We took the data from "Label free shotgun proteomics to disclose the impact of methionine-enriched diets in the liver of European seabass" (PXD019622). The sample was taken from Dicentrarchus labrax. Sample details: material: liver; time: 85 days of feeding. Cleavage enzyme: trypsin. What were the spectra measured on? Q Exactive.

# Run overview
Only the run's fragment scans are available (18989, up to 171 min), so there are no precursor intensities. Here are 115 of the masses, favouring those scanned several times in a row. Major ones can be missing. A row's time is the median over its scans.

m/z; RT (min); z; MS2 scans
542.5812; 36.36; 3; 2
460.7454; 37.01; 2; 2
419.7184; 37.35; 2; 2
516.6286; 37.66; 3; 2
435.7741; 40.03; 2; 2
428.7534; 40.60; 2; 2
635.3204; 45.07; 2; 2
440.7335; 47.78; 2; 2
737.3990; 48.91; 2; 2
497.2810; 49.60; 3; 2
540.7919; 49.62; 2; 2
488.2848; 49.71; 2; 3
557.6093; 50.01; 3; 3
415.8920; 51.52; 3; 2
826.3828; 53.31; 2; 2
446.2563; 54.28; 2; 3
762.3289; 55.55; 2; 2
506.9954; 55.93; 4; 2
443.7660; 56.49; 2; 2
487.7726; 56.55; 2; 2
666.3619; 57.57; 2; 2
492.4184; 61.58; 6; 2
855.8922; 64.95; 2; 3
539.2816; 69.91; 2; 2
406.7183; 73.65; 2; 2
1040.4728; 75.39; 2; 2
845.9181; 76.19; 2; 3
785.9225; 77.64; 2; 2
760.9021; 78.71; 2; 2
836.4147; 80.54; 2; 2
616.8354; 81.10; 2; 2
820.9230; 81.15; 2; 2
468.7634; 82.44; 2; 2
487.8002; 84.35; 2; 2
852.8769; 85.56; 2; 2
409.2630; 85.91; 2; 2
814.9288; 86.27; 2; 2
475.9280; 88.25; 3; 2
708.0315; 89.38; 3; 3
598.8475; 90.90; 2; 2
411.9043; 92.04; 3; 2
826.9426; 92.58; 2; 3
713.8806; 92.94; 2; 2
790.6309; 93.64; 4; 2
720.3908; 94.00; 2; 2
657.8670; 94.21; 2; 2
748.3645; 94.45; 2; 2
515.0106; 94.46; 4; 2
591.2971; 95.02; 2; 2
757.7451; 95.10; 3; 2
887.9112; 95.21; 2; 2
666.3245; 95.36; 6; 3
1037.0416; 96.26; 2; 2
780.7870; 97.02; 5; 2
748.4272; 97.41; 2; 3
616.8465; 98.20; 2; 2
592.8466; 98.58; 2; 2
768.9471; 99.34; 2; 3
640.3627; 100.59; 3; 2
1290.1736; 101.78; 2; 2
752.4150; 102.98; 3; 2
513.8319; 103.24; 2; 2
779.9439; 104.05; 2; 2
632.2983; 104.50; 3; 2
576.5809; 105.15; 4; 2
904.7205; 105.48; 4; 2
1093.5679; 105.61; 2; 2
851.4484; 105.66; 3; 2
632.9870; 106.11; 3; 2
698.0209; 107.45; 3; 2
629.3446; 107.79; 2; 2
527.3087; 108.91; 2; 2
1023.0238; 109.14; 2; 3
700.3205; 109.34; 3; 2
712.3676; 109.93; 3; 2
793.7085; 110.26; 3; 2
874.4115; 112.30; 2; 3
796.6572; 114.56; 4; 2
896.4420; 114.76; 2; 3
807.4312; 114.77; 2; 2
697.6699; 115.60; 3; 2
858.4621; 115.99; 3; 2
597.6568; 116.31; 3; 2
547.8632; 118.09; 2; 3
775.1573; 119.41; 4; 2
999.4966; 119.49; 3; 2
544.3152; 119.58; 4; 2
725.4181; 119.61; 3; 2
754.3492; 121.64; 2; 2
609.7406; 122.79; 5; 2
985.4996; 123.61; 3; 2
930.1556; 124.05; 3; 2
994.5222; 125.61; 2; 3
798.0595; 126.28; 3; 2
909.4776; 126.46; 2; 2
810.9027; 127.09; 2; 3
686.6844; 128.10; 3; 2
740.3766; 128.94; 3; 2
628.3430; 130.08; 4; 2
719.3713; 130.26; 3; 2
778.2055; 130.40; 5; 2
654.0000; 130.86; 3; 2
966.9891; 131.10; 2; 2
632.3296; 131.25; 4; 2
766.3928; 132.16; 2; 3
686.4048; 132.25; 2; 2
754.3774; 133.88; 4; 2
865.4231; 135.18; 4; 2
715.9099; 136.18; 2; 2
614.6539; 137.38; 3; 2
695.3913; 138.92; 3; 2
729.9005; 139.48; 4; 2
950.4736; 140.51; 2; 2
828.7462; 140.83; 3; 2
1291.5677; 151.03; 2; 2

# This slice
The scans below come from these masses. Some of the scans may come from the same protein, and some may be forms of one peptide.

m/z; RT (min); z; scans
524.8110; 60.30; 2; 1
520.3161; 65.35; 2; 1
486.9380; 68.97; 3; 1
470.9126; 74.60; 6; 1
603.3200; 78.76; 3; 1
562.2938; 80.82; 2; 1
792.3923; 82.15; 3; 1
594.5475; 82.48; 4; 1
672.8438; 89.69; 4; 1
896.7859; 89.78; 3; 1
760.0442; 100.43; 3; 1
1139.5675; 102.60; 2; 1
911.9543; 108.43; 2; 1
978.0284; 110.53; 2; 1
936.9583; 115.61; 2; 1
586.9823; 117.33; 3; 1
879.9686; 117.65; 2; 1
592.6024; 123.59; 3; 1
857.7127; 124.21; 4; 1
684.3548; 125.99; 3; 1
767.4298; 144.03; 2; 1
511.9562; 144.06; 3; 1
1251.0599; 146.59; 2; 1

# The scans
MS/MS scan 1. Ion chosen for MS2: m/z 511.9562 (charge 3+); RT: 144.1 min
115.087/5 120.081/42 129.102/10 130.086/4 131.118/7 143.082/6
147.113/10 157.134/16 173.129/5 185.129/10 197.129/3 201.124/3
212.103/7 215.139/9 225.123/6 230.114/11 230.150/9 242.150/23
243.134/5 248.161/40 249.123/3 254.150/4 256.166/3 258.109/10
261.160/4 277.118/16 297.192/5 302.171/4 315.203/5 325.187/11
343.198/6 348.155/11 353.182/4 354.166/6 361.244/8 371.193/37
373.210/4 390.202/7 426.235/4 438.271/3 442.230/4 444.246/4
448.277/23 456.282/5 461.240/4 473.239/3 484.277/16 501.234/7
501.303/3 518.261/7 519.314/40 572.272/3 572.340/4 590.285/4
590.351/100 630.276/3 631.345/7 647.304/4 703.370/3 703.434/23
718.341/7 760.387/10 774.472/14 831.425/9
Ion assignments: y6 = 590.351 | F immonium = 120.081 | y5 = 519.314 | y2 = 248.161 | b3 = 371.193 | b2 = 242.150 | y7 = 703.434 | y4 = 448.277 | internal AI-CO = 157.134 | internal FE = 277.118 | b4 = 484.277 | y8 = 774.472 | internal AAS = 230.114 | internal FEA = 348.155 | internal QE = 258.109 | y1 = 147.113 | y1-H2O = 129.102 | internal AI = 185.129 | b6 = 760.387 | b7 = 831.425 | y2-H2O = 230.150 | internal IT = 215.139 | y3 = 361.244 | internal QEIF = 518.261 | internal EIF = 390.202 | internal AAS-H2O = 212.103 | b5 = 631.345 | b3-NH3 = 354.166 | b2-NH3 = 225.123 | a3 = 343.198 | internal AA = 143.082 | a4 = 456.282 | internal SI-CO = 173.129 | internal EI = 243.134 | internal AA-CO = 115.087 | b3-H2O = 353.182 | internal IFEA = 461.240 | y1-NH3 = 130.086 | y6-H2O = 572.340 | internal SIT = 302.171 | internal IF = 261.160 | internal ASIT = 373.210 | internal FE-CO = 249.123 | internal SI = 201.124 | internal AIA = 256.166 | y5-H2O = 501.303 | internal IT-H2O = 197.129
Best hit: LQEIFEAIAASITK
How sure: secure, 99%

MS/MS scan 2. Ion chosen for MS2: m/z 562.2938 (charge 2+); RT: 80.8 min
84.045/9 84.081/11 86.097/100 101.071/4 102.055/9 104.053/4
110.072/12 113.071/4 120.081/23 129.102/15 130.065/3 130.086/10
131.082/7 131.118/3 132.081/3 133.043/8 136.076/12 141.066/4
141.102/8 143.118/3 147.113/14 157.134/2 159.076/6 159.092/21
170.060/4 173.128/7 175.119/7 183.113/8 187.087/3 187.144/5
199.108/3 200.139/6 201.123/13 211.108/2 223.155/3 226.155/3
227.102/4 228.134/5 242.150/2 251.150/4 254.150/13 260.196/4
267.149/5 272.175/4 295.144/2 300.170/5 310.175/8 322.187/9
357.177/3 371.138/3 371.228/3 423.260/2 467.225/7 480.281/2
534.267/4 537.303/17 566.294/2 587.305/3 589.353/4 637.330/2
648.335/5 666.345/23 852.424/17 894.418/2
Ion assignments: L/I immonium = 86.097 | y6 = 666.345 | W immonium = 159.092 | y5 = 537.303 | y7 = 852.424 | y1-H2O = 129.102 | y1 = 147.113 | b3-H2O = 254.150 | Y immonium = 136.076 | K-NH3 immonium = 84.081 | y1-NH3 = 130.086 | E immonium = 102.055 | E-H2O immonium = 84.045 | y2 = 310.175 | a2 = 131.082 | b2 = 159.076 | internal GGL = 228.134 | y6-H2O = 648.335 | internal LW = 300.170 | internal LW-CO = 272.175 | b2-H2O = 141.066 | internal EGGL = 357.177 | y3 = 423.260 | y4 = 480.281
Best hit: GTLWEGGLYK
How sure: secure, 99%

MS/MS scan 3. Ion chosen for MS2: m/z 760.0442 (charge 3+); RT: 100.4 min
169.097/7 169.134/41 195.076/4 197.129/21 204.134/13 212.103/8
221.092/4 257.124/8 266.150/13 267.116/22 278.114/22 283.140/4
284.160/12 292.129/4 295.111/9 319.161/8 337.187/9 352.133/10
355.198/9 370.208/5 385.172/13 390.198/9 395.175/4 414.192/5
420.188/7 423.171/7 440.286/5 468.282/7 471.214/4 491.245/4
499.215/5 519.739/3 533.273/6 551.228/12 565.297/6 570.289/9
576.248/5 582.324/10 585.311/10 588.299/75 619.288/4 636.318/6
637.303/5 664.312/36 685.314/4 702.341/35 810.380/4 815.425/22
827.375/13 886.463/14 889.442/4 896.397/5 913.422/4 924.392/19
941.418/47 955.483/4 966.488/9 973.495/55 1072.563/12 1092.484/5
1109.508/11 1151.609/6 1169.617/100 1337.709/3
Ion assignments: y12 = 1169.617 | y6 = 588.299 | y10 = 973.495 | b8 = 941.418 | internal PV-CO = 169.134 | b6 = 664.312 | y7 = 702.341 | internal YN = 278.114 | y8 = 815.425 | a2 = 267.116 | internal PV = 197.129 | b8-NH3 = 924.392 | y9 = 886.463 | internal PTAD = 385.172 | y2 = 204.134 | internal PAP = 266.150 | b7 = 827.375 | internal PVS = 284.160 | b5 = 551.228 | y11 = 1072.563 | b10 = 1109.508 | b3 = 352.133 | internal PVSALN = 582.324 | y12^2+ = 585.311 | y4 = 390.198 | y6-H2O = 570.289 | b2 = 295.111 | internal APVS = 355.198 | y3 = 319.161 | internal GAQ = 257.124 | internal NP = 212.103 | internal YGAQ = 420.188 | internal PA = 169.097 | internal PVSAL = 468.282 | b4 = 423.171 | y12-H2O = 1151.609 | a6 = 636.318 | b10-NH3 = 1092.484 | internal GAQI = 370.208 | y7-NH3 = 685.314 | y5 = 491.245 | y10-H2O = 955.483 | internal NPA = 283.140 | a4 = 395.175 | internal YG = 221.092 | internal YGA = 292.129 | a8 = 913.422 | y14 = 1337.709
Best hit: MYGAQIYNPAPVSALNPTADGK
How sure: secure, 99%

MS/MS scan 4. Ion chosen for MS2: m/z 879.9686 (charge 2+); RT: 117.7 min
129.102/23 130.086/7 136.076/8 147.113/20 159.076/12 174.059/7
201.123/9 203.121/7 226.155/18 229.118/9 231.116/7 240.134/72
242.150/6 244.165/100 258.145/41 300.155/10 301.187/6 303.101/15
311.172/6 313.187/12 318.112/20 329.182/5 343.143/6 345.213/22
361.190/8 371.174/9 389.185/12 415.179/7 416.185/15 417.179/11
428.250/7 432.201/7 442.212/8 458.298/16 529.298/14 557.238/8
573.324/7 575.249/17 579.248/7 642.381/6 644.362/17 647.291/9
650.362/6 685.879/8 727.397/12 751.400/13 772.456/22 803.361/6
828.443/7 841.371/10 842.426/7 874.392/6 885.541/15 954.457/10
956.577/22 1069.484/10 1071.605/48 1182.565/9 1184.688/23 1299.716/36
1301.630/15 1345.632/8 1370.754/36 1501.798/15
Ion assignments: y2 = 244.165 | b3-H2O = 240.134 | y10 = 1071.605 | b3 = 258.145 | y13 = 1370.754 | y12 = 1299.716 | y11 = 1184.688 | y1-H2O = 129.102 | y3 = 345.213 | y9 = 956.577 | y7 = 772.456 | y1 = 147.113 | internal MAD = 318.112 | y2-H2O = 226.155 | y6 = 644.362 | b6 = 575.249 | y4 = 458.298 | y8 = 885.541 | b13 = 1301.630 | y14 = 1501.798 | y14^2+ = 751.400 | b4 = 389.185 | b2 = 159.076 | internal VMAD = 417.179 | internal ADI = 300.155 | b4-H2O = 371.174 | internal DI-CO = 201.123 | internal DI = 229.118 | y13^2+ = 685.879 | b6-H2O = 557.238 | a4 = 361.190 | b5-H2O = 442.212 | internal VM = 231.116 | internal ADID = 415.179 | internal VM-CO = 203.121 | internal DALK = 428.250 | y5 = 573.324 | y1-NH3 = 130.086 | b8 = 803.361 | y12^2+ = 650.362 | b9 = 874.392
Best hit: ASVMADIDALKADITPK
How sure: secure, 99%

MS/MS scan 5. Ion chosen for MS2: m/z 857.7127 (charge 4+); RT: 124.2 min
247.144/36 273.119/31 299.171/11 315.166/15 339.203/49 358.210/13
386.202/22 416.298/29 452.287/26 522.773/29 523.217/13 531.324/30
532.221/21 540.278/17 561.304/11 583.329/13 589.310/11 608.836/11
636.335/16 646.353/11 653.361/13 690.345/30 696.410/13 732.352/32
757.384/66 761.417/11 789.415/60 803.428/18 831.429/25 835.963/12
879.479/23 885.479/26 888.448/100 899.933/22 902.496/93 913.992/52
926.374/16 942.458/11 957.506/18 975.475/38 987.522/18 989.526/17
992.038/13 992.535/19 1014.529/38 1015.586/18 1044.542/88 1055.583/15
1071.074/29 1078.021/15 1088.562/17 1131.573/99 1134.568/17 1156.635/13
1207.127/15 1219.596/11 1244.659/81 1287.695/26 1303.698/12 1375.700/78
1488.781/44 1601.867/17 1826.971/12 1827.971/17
Ion assignments: no assignments
Best hit: no confident match
Some peaks fit a peptide that may have been co-isolated: EGSSHNWQHVIDQIGMFC(cam)FTGLKPEQVER (4+), giving y6 = 757.384 | y7 = 885.479 | b8 = 926.374 | y9 = 1055.583 | y10 = 1156.635 | y11 = 1303.698

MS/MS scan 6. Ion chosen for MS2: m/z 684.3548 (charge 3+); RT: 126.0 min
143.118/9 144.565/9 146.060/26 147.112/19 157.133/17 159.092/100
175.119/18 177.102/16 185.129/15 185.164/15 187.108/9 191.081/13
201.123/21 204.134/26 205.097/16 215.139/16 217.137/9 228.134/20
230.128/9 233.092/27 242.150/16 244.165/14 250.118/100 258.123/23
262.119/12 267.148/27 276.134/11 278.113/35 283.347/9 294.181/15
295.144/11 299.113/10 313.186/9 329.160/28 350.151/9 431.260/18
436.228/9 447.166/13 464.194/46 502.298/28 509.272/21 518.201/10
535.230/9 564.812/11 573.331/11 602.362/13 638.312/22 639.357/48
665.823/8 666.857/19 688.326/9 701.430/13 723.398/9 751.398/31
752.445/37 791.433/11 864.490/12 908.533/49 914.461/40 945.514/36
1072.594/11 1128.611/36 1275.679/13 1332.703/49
Ion assignments: W immonium = 159.092 | a2 = 250.118 | y14 = 1332.703 | y10 = 908.533 | y7 = 639.357 | b3 = 464.194 | y8 = 752.445 | y12 = 1128.611 | b2 = 278.113 | y6 = 502.298 | internal WAA = 329.160 | y2 = 204.134 | internal WA = 258.123 | internal GGI = 228.134 | y14^2+ = 666.857 | y1 = 147.112 | y5 = 431.260 | internal AI-CO = 157.133 | internal GF = 205.097 | internal GF-CO = 177.102 | internal AIG = 242.150 | internal AI = 185.129 | y13 = 1275.679 | b3-NH3 = 447.166 | internal GFG = 262.119 | y12^2+ = 564.812 | b4-NH3 = 518.201 | b4 = 535.230 | y15^2+ = 723.398 | internal WA-CO = 230.128 | y2-NH3 = 187.108 | internal YW = 350.151 | internal AAIG = 313.186
Best hit: NYWAAIGFGYGVIHAGGIGK
How sure: secure, 99%

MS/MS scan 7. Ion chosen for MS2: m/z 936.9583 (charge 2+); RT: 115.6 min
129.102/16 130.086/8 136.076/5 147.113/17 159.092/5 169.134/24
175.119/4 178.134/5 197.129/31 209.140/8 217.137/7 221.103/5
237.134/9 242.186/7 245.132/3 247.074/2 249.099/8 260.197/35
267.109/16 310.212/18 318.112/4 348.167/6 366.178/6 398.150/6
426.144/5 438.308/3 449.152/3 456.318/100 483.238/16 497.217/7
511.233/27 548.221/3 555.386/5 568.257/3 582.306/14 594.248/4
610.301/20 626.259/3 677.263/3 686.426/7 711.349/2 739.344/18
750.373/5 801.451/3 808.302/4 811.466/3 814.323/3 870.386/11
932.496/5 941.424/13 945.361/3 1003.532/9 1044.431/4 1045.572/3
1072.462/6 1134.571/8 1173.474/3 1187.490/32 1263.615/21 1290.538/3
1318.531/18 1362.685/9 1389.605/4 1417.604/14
Ion assignments: y4 = 456.318 | y2 = 260.197 | b10 = 1187.490 | internal VP = 197.129 | b4 = 511.233 | internal VP-CO = 169.134 | y11 = 1263.615 | b5 = 610.301 | b6 = 739.344 | b11 = 1318.531 | internal PVL = 310.212 | y1 = 147.113 | internal EH = 267.109 | a4 = 483.238 | y1-H2O = 129.102 | b12 = 1417.604 | a5 = 582.306 | b8 = 941.424 | b7 = 870.386 | y12 = 1362.685 | internal HV = 237.134 | y9 = 1003.532 | internal HV-CO = 209.140 | internal EH-H2O = 249.099 | y1-NH3 = 130.086 | y10 = 1134.571 | y2-H2O = 242.186 | a2 = 217.137 | y6 = 686.426 | internal MEHV = 497.217 | b9 = 1072.462 | internal EHV = 366.178 | internal MEH = 398.150 | internal EHV-H2O = 348.167 | y5 = 555.386 | y13^2+ = 750.373 | y8 = 932.496 | b10^2+ = 594.248 | internal AMD = 318.112 | a12 = 1389.605 | b2 = 245.132 | y4-H2O = 438.308 | internal MAMD = 449.152 | a11 = 1290.538 | y7 = 801.451 | a6 = 711.349 | internal MD = 247.074
Best hit: IMEHVEMAMDMVPVLK
How sure: secure, 99%

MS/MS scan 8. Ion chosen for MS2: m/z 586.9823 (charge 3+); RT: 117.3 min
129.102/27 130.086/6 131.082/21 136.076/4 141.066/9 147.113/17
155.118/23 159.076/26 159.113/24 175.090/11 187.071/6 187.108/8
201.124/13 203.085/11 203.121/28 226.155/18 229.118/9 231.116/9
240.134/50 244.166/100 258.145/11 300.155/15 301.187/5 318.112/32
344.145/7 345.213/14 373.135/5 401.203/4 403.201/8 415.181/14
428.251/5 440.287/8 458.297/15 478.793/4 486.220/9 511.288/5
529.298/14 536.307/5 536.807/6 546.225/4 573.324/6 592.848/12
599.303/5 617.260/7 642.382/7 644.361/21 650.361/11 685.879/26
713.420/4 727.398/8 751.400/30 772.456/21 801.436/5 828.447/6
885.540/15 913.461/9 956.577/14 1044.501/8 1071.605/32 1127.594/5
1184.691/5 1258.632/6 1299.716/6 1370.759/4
Same neutral mass as scan 4, in a different charge state and at about the same time. Shared peaks include scan 4's y9, y10, y11, y12, y12^2+, y13, y13^2+ and y14^2+.
Ion assignments: y2 = 244.166 | b3-H2O = 240.134 | y10 = 1071.605 | internal MAD = 318.112 | y14^2+ = 751.400 | internal VM-CO = 203.121 | y1-H2O = 129.102 | y13^2+ = 685.879 | b2 = 159.076 | internal SV-CO = 159.113 | a2 = 131.082 | y6 = 644.361 | y7 = 772.456 | y2-H2O = 226.155 | y1 = 147.113 | y8 = 885.540 | internal ADI = 300.155 | y4 = 458.297 | y9 = 956.577 | internal ADID = 415.181 | y3 = 345.213 | internal DI-CO = 201.124 | y11^2+ = 592.848 | internal MA = 203.085 | y12^2+ = 650.361 | internal MA-CO = 175.090 | b3 = 258.145 | internal DI = 229.118 | internal VM = 231.116 | b2-H2O = 141.066 | y4-H2O = 440.287 | internal SV = 187.108 | internal DID = 344.145 | internal AD = 187.071 | y12 = 1299.716 | y1-NH3 = 130.086 | y10^2+ iso1 = 536.807 | y5 = 573.324 | y10^2+ = 536.307 | y11 = 1184.691 | internal DALK = 428.251 | internal ADIT = 401.203 | y13 = 1370.759 | y9^2+ = 478.793
Best hit: ASVMADIDALKADITPK
How sure: secure, 99%

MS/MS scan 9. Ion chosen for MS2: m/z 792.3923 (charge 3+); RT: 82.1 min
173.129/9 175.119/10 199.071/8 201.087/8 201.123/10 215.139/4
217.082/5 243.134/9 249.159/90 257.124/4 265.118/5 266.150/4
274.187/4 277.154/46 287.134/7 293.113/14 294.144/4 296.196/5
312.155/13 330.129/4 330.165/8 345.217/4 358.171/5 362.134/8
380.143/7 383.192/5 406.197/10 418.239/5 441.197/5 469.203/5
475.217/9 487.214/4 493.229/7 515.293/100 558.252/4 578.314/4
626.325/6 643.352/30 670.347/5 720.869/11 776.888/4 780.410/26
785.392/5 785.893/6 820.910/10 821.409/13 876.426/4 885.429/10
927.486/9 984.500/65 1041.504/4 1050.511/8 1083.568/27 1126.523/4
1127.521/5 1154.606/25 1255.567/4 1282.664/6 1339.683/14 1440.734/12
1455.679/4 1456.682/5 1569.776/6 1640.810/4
Ion assignments: y5 = 515.293 | a2 = 249.159 | y9 = 984.500 | b2 = 277.154 | y6 = 643.352 | y10 = 1083.568 | y7 = 780.410 | y11 = 1154.606 | internal YE = 293.113 | y13 = 1339.683 | internal ESL-H2O = 312.155 | y16^2+ iso1 = 821.409 | y14 = 1440.734 | y14^2+ = 720.869 | b3 = 406.197 | internal SL = 201.123 | y16^2+ = 820.910 | y17^2+ = 885.429 | y1 = 175.119 | y8 = 927.486 | internal SL-CO = 173.129 | b4-H2O = 475.217 | internal LE = 243.134 | internal ES-H2O = 199.071 | internal ESL = 330.165 | internal YES-H2O = 362.134 | internal EA = 201.087 | internal YES = 380.143 | b4 = 493.229 | internal TGQ = 287.134 | y12 = 1282.664 | y15^2+ iso1 = 785.893 | y15 = 1569.776 | y6-NH3 = 626.325 | internal TGQA = 358.171 | y13^2+ = 670.347 | internal ES = 217.082 | y15^2+ = 785.392 | internal YE-CO = 265.118 | y4 = 418.239 | y17-H2O^2+ = 876.426 | internal GQA = 257.124 | y20-NH3^2+ = 1041.504 | y16 = 1640.810 | y2 = 274.187 | internal LE-CO = 215.139 | internal EAE = 330.129
Best hit: LYESLEAETGQAVGFHQPGSVR
How sure: secure, 99%

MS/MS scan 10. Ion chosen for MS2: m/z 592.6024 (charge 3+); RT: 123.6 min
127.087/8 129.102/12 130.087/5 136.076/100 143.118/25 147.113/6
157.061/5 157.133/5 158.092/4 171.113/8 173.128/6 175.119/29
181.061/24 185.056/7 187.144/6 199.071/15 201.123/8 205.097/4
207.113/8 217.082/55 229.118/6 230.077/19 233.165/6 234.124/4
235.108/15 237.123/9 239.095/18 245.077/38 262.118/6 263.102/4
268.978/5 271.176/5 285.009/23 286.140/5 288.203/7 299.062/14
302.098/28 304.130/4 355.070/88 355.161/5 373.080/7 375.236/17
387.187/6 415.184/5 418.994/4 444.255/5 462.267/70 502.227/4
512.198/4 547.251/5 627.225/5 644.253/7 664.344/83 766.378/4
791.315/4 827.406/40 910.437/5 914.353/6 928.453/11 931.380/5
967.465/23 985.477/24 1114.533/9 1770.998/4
Ion assignments: Y immonium = 136.076 | y6 = 664.344 | y4 = 462.267 | a2 = 217.082 | y7 = 827.406 | b2 = 245.077 | y1 = 175.119 | b3 = 302.098 | internal GI-CO = 143.118 | y9 = 985.477 | y9-H2O = 967.465 | internal DN = 230.077 | y3 = 375.236 | internal YA = 235.108 | y8 = 928.453 | y10-H2O = 1114.533 | internal SL = 201.123 | internal YA-CO = 207.113 | internal GI = 171.113 | y2 = 288.203 | b6 = 644.253 | a4 = 387.187 | internal NF = 262.118 | internal ID = 229.118 | internal SL-CO = 173.128 | b6-NH3 = 627.225 | internal GID = 286.140 | y2-NH3 = 271.176 | b4 = 415.184 | b9-H2O = 931.380 | y4-H2O = 444.255 | y8-H2O = 910.437 | b7 = 791.315 | internal NF-CO = 234.124 | internal FG = 205.097 | y1-NH3 = 158.092 | b5-H2O = 512.198
Best hit: DEGIDNFGTYAMSSLR
How sure: secure, 99%

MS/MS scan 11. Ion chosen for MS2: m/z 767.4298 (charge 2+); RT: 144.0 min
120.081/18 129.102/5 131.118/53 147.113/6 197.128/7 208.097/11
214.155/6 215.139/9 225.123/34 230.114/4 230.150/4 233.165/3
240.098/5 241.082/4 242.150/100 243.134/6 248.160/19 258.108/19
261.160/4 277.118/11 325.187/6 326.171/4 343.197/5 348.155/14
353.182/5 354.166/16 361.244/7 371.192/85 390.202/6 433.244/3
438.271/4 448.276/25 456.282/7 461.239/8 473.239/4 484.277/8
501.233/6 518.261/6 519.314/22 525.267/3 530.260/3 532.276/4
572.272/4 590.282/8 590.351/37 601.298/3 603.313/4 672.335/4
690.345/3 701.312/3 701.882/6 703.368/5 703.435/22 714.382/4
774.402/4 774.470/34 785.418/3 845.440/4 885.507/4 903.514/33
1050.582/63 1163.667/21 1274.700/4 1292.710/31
The same neutral mass as scan 1, in a different charge state and at about the same time. Recurring here: that scan's y1, y2, y3, y4, y5, y6, y7 and y8.
Ion assignments: b2 = 242.150 | b3 = 371.192 | y10 = 1050.582 | y6 = 590.351 | y8 = 774.470 | b2-NH3 = 225.123 | y9 = 903.514 | y12 = 1292.710 | y4 = 448.276 | y5 = 519.314 | y7 = 703.435 | y11 = 1163.667 | y2 = 248.160 | internal QE = 258.108 | F immonium = 120.081 | b3-NH3 = 354.166 | internal FEA = 348.155 | internal FE = 277.118 | internal IT = 215.139 | b4 = 484.277 | internal IFEA = 461.239 | a4 = 456.282 | internal IT-H2O = 197.128 | y3 = 361.244 | a2 = 214.155 | internal EIF = 390.202 | y1 = 147.113 | internal EI = 243.134 | internal QEIF = 518.261 | y13-H2O^2+ = 701.882 | b3-H2O = 353.182 | a3 = 343.197 | y1-H2O = 129.102 | internal QE-H2O = 240.098 | internal IF = 261.160 | internal AAS = 230.114 | y12-H2O = 1274.700 | y9-H2O = 885.507 | y2-H2O = 230.150 | internal IF-CO = 233.165
Best hit: LQEIFEAIAASITK
How sure: secure, 99%

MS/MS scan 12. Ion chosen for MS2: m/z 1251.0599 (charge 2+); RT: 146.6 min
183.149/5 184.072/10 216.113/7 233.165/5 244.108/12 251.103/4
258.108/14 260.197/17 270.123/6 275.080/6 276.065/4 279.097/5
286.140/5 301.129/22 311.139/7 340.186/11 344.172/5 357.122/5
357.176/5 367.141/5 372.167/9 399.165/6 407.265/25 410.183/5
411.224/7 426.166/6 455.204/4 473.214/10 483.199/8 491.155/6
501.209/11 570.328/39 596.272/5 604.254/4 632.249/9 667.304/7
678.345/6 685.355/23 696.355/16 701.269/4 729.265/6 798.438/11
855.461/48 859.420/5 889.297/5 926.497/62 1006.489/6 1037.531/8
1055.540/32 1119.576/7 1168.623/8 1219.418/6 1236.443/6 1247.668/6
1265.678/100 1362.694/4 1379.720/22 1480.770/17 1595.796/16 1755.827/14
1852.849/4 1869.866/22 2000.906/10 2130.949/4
Ion assignments: y11 = 1265.678 | y8 = 926.497 | y7 = 855.461 | y4 = 570.328 | y9 = 1055.540 | y3 = 407.265 | y5 = 685.355 | b3 = 301.129 | y16 = 1869.866 | y12 = 1379.720 | y2 = 260.197 | y13 = 1480.770 | y14 = 1595.796 | y15 = 1755.827 | internal GAE = 258.108 | b2 = 244.108 | b5 = 501.209 | y6 = 798.438 | internal PLE = 340.186 | a5 = 473.214 | y17 = 2000.906 | b6 = 632.249 | b4 = 372.167 | b5-H2O = 483.199 | y9-H2O = 1037.531 | y10 = 1168.623 | internal YF = 311.139 | a2 = 216.113 | internal PLEA = 411.224 | internal DYF = 426.166 | b11 = 1236.443 | y11-H2O = 1247.668 | b11-NH3 = 1219.418 | b7-NH3 = 729.265 | internal NC(cam) = 275.080 | internal NC(cam)DT = 491.155 | internal GLD = 286.140 | a4 = 344.172 | internal AGLD = 357.176 | internal DY = 279.097 | b8-NH3 = 889.297 | y16-NH3 = 1852.849 | internal DY-CO = 251.103 | a6 = 604.254 | y12-NH3 = 1362.694 | internal C(cam)D = 276.065
Best hit: GWGAEMNC(cam)DTNPLEAGLDYFIK
How sure: secure, 99%

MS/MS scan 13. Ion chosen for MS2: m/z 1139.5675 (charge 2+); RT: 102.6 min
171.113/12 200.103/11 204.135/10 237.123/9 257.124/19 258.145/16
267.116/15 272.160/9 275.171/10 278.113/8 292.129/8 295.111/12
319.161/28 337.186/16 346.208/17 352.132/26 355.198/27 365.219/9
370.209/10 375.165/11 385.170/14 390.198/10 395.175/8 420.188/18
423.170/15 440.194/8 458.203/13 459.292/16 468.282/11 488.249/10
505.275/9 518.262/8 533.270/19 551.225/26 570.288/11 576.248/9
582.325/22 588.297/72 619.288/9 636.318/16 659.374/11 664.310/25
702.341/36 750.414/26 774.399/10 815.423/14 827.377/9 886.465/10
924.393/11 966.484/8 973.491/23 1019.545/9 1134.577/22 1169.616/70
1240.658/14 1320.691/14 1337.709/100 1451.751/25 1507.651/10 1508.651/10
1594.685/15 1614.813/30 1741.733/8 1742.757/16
The same neutral mass as scan 3, in a different charge state, but 2 min later. Shared peaks include scan 3's y4, y6, y7, y8, y9, y10, y12 and y14.
Ion assignments: y14 = 1337.709 | y6 = 588.297 | y12 = 1169.616 | y7 = 702.341 | y16 = 1614.813 | y3 = 319.161 | internal APVS = 355.198 | b3 = 352.132 | b5 = 551.225 | y15 = 1451.751 | b6 = 664.310 | y10 = 973.491 | internal PVSALN = 582.325 | internal GAQ = 257.124 | internal YGAQ = 420.188 | internal VSA = 258.145 | a6 = 636.318 | a2 = 267.116 | b4 = 423.170 | y8 = 815.423 | y13 = 1240.658 | y14-NH3 = 1320.691 | internal PTAD = 385.170 | b2 = 295.111 | internal AQ = 200.103 | internal YNP = 375.165 | internal PVSAL = 468.282 | b8-NH3 = 924.393 | y6-H2O = 570.288 | y2 = 204.135 | y9 = 886.465 | internal GAQI = 370.209 | y4 = 390.198 | internal IYNP = 488.249 | b7 = 827.377 | internal PAPV = 365.219 | internal YN = 278.113 | a4 = 395.175 | internal YGA = 292.129
Best hit: MYGAQIYNPAPVSALNPTADGK
How sure: secure, 99%
Probable second peptide in the scan: GITTYFSGNC(cam)C(cam)LEDAELAQK (2+), giving b2 = 171.113 | b3 = 272.160 | y2 = 275.171 | y3 = 346.208 | y4 = 459.292 | y6 = 659.374 | y7 = 774.399 | y13 = 1507.651 | y14 = 1594.685

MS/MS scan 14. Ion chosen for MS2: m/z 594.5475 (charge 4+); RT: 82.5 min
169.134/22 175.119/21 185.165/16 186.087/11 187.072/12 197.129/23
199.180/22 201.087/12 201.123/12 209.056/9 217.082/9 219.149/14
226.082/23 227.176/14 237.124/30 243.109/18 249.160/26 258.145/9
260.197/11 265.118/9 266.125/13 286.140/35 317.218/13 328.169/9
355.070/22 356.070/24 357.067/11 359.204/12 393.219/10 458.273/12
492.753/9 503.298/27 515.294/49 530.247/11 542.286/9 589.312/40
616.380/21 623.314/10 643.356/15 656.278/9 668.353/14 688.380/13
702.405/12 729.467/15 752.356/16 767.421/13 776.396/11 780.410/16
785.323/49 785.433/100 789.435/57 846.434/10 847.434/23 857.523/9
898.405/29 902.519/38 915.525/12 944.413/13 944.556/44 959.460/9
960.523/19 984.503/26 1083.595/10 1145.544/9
Same neutral mass as scan 9, at another charge and at about the same time. The peaks in common include scan 9's y1, y5, y6, y7 and y9.
Ion assignments: y5 = 515.294 | a2 = 249.160 | y9 = 984.503 | y1 = 175.119 | y7 = 780.410 | y6 = 643.356 | y15-H2O^2+ = 776.396 | y10^2+ = 542.286 | y9^2+ = 492.753
Best hit: LYESLEAETGQAVGFHQPGSVR
How sure: probable, 90%
Probable second peptide in the scan: NQSQLIWGIK (2+), giving b2 = 243.109 | y2 = 260.197 | y3 = 317.218 | y4 = 503.298 | y5 = 616.380 | y6 = 729.467 | y7 = 857.523 | y8 = 944.556

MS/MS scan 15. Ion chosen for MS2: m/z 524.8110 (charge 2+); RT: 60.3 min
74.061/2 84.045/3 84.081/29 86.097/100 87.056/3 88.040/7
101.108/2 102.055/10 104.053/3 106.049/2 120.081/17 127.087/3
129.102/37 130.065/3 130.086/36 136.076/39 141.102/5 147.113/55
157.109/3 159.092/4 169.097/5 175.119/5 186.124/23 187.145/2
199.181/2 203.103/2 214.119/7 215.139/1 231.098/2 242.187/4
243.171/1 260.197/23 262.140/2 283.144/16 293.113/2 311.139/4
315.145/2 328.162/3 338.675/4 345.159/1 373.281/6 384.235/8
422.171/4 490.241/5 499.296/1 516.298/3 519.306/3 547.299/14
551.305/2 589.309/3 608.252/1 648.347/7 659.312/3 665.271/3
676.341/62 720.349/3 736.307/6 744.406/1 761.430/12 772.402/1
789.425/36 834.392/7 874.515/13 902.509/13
Ion assignments: L/I immonium = 86.097 | b6 = 676.341 | y1 = 147.113 | Y immonium = 136.076 | y1-H2O = 129.102 | b7 = 789.425 | y1-NH3 = 130.086 | K-NH3 immonium = 84.081 | y2 = 260.197 | b5 = 547.299 | b8 = 902.509 | a8 = 874.515 | a7 = 761.430 | E immonium = 102.055 | b4 = 384.235 | a6 = 648.347 | y3 = 373.281 | y2-H2O = 242.187 | b6^2+ = 338.675 | parent-NH3^2+ = 516.298 | E-H2O immonium = 84.045 | a5 = 519.306 | b6-NH3 = 659.312 | K immonium = 101.108 | internal YE = 293.113 | b7-NH3 = 772.402 | y2-NH3 = 243.171
Best hit: RGGLYELLK
How sure: secure, 99%
Probable second peptide in the scan: YFAGWC(cam)DK (2+), giving y2 = 262.140 | b2 = 311.139 | y3 = 422.171 | y4 = 608.252 | y5 = 665.271 | y6 = 736.307

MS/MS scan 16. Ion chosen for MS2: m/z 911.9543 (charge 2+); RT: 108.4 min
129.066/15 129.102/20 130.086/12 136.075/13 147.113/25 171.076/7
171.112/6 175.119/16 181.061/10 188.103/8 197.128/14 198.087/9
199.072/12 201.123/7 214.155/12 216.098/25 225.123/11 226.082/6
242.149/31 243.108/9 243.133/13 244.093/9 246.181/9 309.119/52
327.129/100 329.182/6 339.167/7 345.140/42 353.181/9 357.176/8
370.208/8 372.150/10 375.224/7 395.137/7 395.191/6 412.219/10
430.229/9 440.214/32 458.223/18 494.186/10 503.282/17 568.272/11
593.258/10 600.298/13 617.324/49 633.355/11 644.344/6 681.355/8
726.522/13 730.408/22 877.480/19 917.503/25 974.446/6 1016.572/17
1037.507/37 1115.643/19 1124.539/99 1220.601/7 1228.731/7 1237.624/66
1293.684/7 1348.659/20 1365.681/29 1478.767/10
Ion assignments: b3-H2O = 327.129 | y9 = 1124.539 | y10 = 1237.624 | y5 = 617.324 | b3 = 345.140 | y8 = 1037.507 | b4-H2O = 440.214 | internal QL = 242.149 | y11 = 1365.681 | y1 = 147.113 | y6 = 730.408 | y11-NH3 = 1348.659 | y1-H2O = 129.102 | y7 = 877.480 | b4 = 458.223 | y4 = 503.282 | y5-NH3 = 600.298 | internal QL-CO = 214.155 | y1-NH3 = 130.086 | b2-H2O = 199.072 | b5-H2O = 568.272 | y12 = 1478.767 | internal NQE = 372.150 | internal NQ = 243.108 | y2 = 246.181 | a4 = 430.229 | internal QEV = 357.176 | b6-H2O = 681.355 | internal QLQ = 370.208 | internal SC(cam)F = 395.137 | y10-NH3 = 1220.601 | internal LS = 201.123 | internal QEV-H2O = 339.167 | y3 = 375.224 | internal SQL = 329.182
Best hit: ESQLQLSC(cam)FINQEVK
How sure: secure, 99%
Probable second peptide in the scan: NTYDVIVVGGGISGLSAAK (2+), giving b2 = 216.098 | b4 = 494.186 | b5 = 593.258 | y7 = 633.355 | y11 = 917.503 | y12 = 1016.572 | y13 = 1115.643 | y14 = 1228.731

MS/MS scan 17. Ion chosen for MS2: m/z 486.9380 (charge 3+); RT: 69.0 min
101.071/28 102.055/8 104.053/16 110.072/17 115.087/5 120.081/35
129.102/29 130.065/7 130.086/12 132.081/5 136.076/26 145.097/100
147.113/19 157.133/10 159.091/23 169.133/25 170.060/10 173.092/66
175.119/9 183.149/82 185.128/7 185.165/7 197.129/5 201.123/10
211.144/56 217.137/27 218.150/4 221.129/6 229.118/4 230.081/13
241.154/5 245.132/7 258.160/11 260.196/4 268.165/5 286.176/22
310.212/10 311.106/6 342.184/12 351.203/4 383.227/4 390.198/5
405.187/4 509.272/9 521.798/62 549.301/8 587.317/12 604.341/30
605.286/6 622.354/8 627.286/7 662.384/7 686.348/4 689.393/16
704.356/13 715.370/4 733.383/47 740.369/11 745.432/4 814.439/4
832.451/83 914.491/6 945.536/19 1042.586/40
Ion assignments: a2 = 145.097 | y7 = 832.451 | internal PI-CO = 183.149 | b2 = 173.092 | y9^2+ = 521.798 | internal PI = 211.144 | y6 = 733.383 | y9 = 1042.586 | y5 = 604.341 | y1-H2O = 129.102 | internal LM-CO = 217.137 | b3 = 286.176 | y1 = 147.113 | y8 = 945.536 | M immonium = 104.053 | y1-NH3 = 130.086 | internal LMP = 342.184 | y10^2+ = 587.317 | internal PIV = 310.212 | internal AL-CO = 157.133 | internal VE-CO = 201.123 | E immonium = 102.055 | internal AL = 185.128 | internal LM = 245.132 | b3-H2O = 268.165 | internal VE = 229.118 | y7-H2O = 814.439 | y6-H2O = 715.370
Best hit: TALMPIVESVRDK
How sure: secure, 99%

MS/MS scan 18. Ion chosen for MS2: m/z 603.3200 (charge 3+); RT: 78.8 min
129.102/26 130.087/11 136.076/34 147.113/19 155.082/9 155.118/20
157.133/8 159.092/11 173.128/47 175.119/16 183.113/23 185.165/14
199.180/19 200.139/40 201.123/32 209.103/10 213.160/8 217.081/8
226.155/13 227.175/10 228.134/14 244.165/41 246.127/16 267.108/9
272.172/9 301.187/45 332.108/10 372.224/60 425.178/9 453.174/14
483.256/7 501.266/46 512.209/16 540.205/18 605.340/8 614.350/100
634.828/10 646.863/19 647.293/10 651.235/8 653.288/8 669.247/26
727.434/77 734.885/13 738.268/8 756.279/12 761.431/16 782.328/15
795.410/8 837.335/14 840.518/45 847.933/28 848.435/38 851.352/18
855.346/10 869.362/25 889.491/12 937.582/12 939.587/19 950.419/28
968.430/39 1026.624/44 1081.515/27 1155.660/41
Ion assignments: y6 = 614.350 | y7 = 727.434 | y4 = 372.224 | a2 = 173.128 | y5 = 501.266 | y8 = 840.518 | y3 = 301.187 | y10 = 1026.624 | y11 = 1155.660 | y2 = 244.165 | b9 = 968.430 | y16^2+ iso1 = 848.435 | b2 = 201.123 | y16^2+ = 847.933 | b9-H2O = 950.419 | b10 = 1081.515 | y1-H2O = 129.102 | b8 = 869.362 | b2-H2O = 183.113 | internal LL-CO = 199.180 | y1 = 147.113 | y12^2+ = 646.863 | y9 = 939.587 | b8-H2O = 851.352 | b7 = 782.328 | internal VL-CO = 185.165 | internal EDAH = 453.174 | y2-H2O = 226.155 | y1-NH3 = 130.087 | internal AH = 209.103 | internal SED = 332.108 | internal LL = 227.175 | internal AHES = 425.178 | internal GP = 155.082 | internal HE = 267.108 | y15-H2O^2+ = 795.410 | b6 = 653.288 | internal SE = 217.081 | internal VL = 213.160 | y5-H2O = 483.256
Best hit: LSEDAHESVLLLEAGPK
How sure: secure, 99%

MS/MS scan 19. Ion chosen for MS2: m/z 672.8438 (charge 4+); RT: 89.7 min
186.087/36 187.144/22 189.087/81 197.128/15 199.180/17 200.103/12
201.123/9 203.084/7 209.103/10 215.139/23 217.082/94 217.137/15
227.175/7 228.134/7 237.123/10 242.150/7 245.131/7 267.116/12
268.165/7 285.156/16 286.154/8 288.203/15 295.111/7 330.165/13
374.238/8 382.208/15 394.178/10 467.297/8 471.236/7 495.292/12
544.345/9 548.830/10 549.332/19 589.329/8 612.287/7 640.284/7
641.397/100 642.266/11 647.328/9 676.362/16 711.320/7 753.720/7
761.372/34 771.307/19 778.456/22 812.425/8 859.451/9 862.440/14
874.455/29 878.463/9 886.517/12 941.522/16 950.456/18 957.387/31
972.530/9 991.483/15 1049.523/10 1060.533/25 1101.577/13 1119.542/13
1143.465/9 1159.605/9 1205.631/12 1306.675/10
Ion assignments: y6 = 641.397 | b2 = 217.082 | a2 = 189.087 | y7 = 778.456 | y8 = 941.522 | internal GIN = 285.156 | internal PGIN = 382.208 | b3 = 330.165 | y10 = 1205.631 | internal AAG = 200.103 | internal PGINL = 495.292 | y11 = 1306.675 | y5 = 544.345 | y16^2+ = 878.463 | y3 = 374.238 | internal PGI = 268.165 | internal AGL = 242.150
Best hit: SELTAGSTWHAAGLTTYYHPGINLK
How sure: probable, 90%

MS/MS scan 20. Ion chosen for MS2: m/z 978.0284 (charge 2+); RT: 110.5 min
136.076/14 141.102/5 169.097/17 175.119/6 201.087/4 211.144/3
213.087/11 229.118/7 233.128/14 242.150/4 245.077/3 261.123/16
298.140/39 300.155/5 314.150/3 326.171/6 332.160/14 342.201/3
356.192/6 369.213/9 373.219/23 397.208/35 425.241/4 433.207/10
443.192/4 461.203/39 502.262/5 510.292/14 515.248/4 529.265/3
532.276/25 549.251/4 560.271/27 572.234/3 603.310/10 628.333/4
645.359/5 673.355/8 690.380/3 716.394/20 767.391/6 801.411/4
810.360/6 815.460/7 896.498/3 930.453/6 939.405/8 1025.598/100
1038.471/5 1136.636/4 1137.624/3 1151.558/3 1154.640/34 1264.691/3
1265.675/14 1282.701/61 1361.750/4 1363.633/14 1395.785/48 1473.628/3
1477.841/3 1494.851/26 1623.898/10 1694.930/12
Ion assignments: y9 = 1025.598 | y11 = 1282.701 | y12 = 1395.785 | internal PAE = 298.140 | b4 = 461.203 | internal PAEV = 397.208 | y10 = 1154.640 | b5 = 560.271 | y13 = 1494.851 | a5 = 532.276 | y3 = 373.219 | y6 = 716.394 | internal PA = 169.097 | b2 = 261.123 | Y immonium = 136.076 | a2 = 233.128 | b3 = 332.160 | y11-NH3 = 1265.675 | internal PAEVI = 510.292 | y15 = 1694.930 | y5 = 603.310 | a4 = 433.207 | y14 = 1623.898 | b6 = 673.355 | internal EV = 229.118 | y7 = 815.460 | y1 = 175.119 | b8 = 930.453 | y3-NH3 = 356.192 | y4 = 502.262 | internal PA-CO = 141.102 | internal AEV = 300.155 | a6 = 645.359 | internal AE = 201.087 | b7 = 801.411 | b4-H2O = 443.192 | y10-H2O = 1136.636 | internal IQ = 242.150 | b3-H2O = 314.150 | y11-H2O = 1264.691 | internal PL = 211.144 | y16^2+ = 896.498 | y10-NH3 = 1137.624 | internal EVI = 342.201
Best hit: YPAEVIQEPLVLTEPTR
How sure: secure, 99%

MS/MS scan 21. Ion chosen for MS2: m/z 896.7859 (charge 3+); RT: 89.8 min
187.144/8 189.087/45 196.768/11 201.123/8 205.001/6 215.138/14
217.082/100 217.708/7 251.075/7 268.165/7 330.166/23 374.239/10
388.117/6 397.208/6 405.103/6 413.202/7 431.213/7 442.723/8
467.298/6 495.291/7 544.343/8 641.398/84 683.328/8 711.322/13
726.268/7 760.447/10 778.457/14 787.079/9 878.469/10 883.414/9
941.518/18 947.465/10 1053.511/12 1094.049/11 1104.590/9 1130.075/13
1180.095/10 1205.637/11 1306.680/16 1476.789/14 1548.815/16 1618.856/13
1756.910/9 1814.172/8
The same neutral mass as scan 19, in a different charge state and at about the same time. The peaks in common include scan 19's y3, y5, y6, y7, y8, y10, y11 and y16^2+.
Ion assignments: b2 = 217.082 | y6 = 641.398 | a2 = 189.087 | b3 = 330.166 | y8 = 941.518 | y11 = 1306.680 | y13 = 1476.789 | y7 = 778.457 | internal LT = 215.138 | y15 = 1618.856 | y20^2+ = 1094.049 | y10 = 1205.637 | y22^2+ = 1180.095 | y16^2+ = 878.469 | y3 = 374.239 | y9 = 1104.590 | internal LT-CO = 187.144 | y5 = 544.343 | internal PGINL = 495.291 | b4-H2O = 413.202 | b4 = 431.213 | internal PGI = 268.165
Best hit: SELTAGSTWHAAGLTTYYHPGINLK
How sure: secure, 99%

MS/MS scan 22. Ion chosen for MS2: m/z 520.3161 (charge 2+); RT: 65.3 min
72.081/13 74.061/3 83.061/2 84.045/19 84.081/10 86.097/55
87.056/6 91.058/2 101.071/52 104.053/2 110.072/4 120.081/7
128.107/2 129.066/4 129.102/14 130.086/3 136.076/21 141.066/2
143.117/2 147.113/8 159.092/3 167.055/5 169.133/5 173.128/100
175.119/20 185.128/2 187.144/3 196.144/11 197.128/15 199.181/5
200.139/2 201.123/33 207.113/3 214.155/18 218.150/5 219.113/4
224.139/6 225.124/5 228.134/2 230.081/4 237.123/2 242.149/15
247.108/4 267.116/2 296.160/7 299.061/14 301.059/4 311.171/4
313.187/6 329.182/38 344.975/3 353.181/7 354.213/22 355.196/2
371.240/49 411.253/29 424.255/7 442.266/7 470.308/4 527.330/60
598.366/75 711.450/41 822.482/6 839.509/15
Ion assignments: a2 = 173.128 | y6 = 598.366 | y5 = 527.330 | L/I immonium = 86.097 | Q immonium = 101.071 | y3 = 371.240 | y7 = 711.450 | b3 = 329.182 | b2 = 201.123 | y3-NH3 = 354.213 | y1 = 175.119 | Q-NH3 immonium = 84.045 | internal IQ-CO = 214.155 | y8 = 839.509 | internal VP = 197.128 | internal IQ = 242.149 | V immonium = 72.081 | b4 = 442.266 | b4-H2O = 424.255 | y8-NH3 = 822.482 | internal QLA = 313.187 | internal VP-CO = 169.133 | y4 = 470.308 | b3-H2O = 311.171 | internal AG = 129.066 | internal AGV = 228.134 | internal LA = 185.128
Best hit: SIQLAGVPVR
How sure: secure, 99%

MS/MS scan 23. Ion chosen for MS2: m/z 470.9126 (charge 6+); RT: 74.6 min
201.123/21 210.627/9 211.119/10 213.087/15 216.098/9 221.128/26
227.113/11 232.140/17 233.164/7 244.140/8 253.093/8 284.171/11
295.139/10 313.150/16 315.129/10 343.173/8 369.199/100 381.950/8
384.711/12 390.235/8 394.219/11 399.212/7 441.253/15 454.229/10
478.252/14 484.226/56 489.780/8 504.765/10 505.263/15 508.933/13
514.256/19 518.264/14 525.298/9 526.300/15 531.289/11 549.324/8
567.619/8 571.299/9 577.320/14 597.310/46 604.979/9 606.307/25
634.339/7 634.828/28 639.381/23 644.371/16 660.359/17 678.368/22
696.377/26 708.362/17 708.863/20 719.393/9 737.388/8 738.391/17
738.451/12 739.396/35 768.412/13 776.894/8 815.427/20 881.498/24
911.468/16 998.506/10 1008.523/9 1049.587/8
Ion assignments: y3 = 369.199 | y4 = 484.226 | y5 = 597.310 | b11^2+ = 634.828 | y6 = 696.377 | b6 = 678.368 | internal VT = 201.123 | b12^2+ iso1 = 708.863 | b7 = 815.427 | b9^2+ = 514.256 | y2 = 232.140 | b12^2+ = 708.362 | b6-H2O = 660.359 | y8 = 911.468 | internal PSQ = 313.150 | internal PD = 213.087 | b4 = 478.252 | b5 = 577.320 | b13^3+ = 518.264 | b2-NH3 = 227.113 | y9^2+ = 504.765 | internal PSQ-H2O = 295.139 | internal PDIQ = 454.229 | internal SQ = 216.098 | b15^3+ = 604.979 | y9 = 1008.523 | b2 = 244.140 | a5 = 549.324 | internal DH = 253.093 | b9^3+ = 343.173 | b13^2+ = 776.894 | b7-H2O^2+ = 399.212
Best hit: SRPHVTHPDIQFHFLPSQVIDHGR
How sure: secure, 99%

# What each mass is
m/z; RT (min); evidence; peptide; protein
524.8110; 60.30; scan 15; RGGLYELLK; dmgdh
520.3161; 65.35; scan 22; SIQLAGVPVR; dmgdh
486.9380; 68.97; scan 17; TALMPIVESVRDK; Apolipoprotein A-I (A0A8P4GDQ8)
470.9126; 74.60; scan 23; SRPHVTHPDIQFHFLPSQVIDHGR; chdh
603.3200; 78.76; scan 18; LSEDAHESVLLLEAGPK; chdh
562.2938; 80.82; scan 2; GTLWEGGLYK; UBC core domain-containing protein (A0A8C4E0T9)
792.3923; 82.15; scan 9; LYESLEAETGQAVGFHQPGSVR; dmgdh
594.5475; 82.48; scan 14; LYESLEAETGQAVGFHQPGSVR; dmgdh
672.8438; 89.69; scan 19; SELTAGSTWHAAGLTTYYHPGINLK; dmgdh
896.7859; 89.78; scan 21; SELTAGSTWHAAGLTTYYHPGINLK; dmgdh
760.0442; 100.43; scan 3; MYGAQIYNPAPVSALNPTADGK; dmgdh
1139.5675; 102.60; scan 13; MYGAQIYNPAPVSALNPTADGK; dmgdh
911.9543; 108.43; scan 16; ESQLQLSC(cam)FINQEVK; Ubiquitin carboxyl-terminal hydrolase (A0A8C4E475)
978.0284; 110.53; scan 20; YPAEVIQEPLVLTEPTR; dmgdh
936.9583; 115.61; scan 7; IMEHVEMAMDMVPVLK; dmgdh
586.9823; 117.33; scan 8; ASVMADIDALKADITPK; Apolipoprotein A-I (A0A8P4GDQ8)
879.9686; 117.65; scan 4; ASVMADIDALKADITPK; Apolipoprotein A-I (A0A8P4GDQ8)
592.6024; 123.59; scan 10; DEGIDNFGTYAMSSLR; dmgdh
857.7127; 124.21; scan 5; unknown; -
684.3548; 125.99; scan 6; NYWAAIGFGYGVIHAGGIGK; dmgdh
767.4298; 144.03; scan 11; LQEIFEAIAASITK; Apolipoprotein A-I (A0A8P4GDQ8)
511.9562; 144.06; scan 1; LQEIFEAIAASITK; Apolipoprotein A-I (A0A8P4GDQ8)
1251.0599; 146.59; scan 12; GWGAEMNC(cam)DTNPLEAGLDYFIK; dmgdh

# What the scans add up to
- Scans 1, 4, 8, 11 and 17: 3 peptides of Apolipoprotein A-I (LOC127362115, A0A8P4GDQ8). These scans cover residues 104-120, 181-193 and 249-262 of its 263 residues.
- Scans 3, 6, 7, 9, 10, 12, 13, 14, 15, 19, 20, 21 and 22: 10 peptides of Dimethylglycine dehydrogenase, mitochondrial (dmgdh, A0A8C4DC00). These scans cover residues 87-111, 120-141, 213-234, 350-365, 395-414, 476-484, 666-675, 709-724, 731-752 and 843-859 of its 870 residues.
- Scans 18 and 23: 2 peptides of Choline dehydrogenase (chdh, A0A8P4KQV1). These scans cover residues 89-105 and 419-442 of its 624 residues.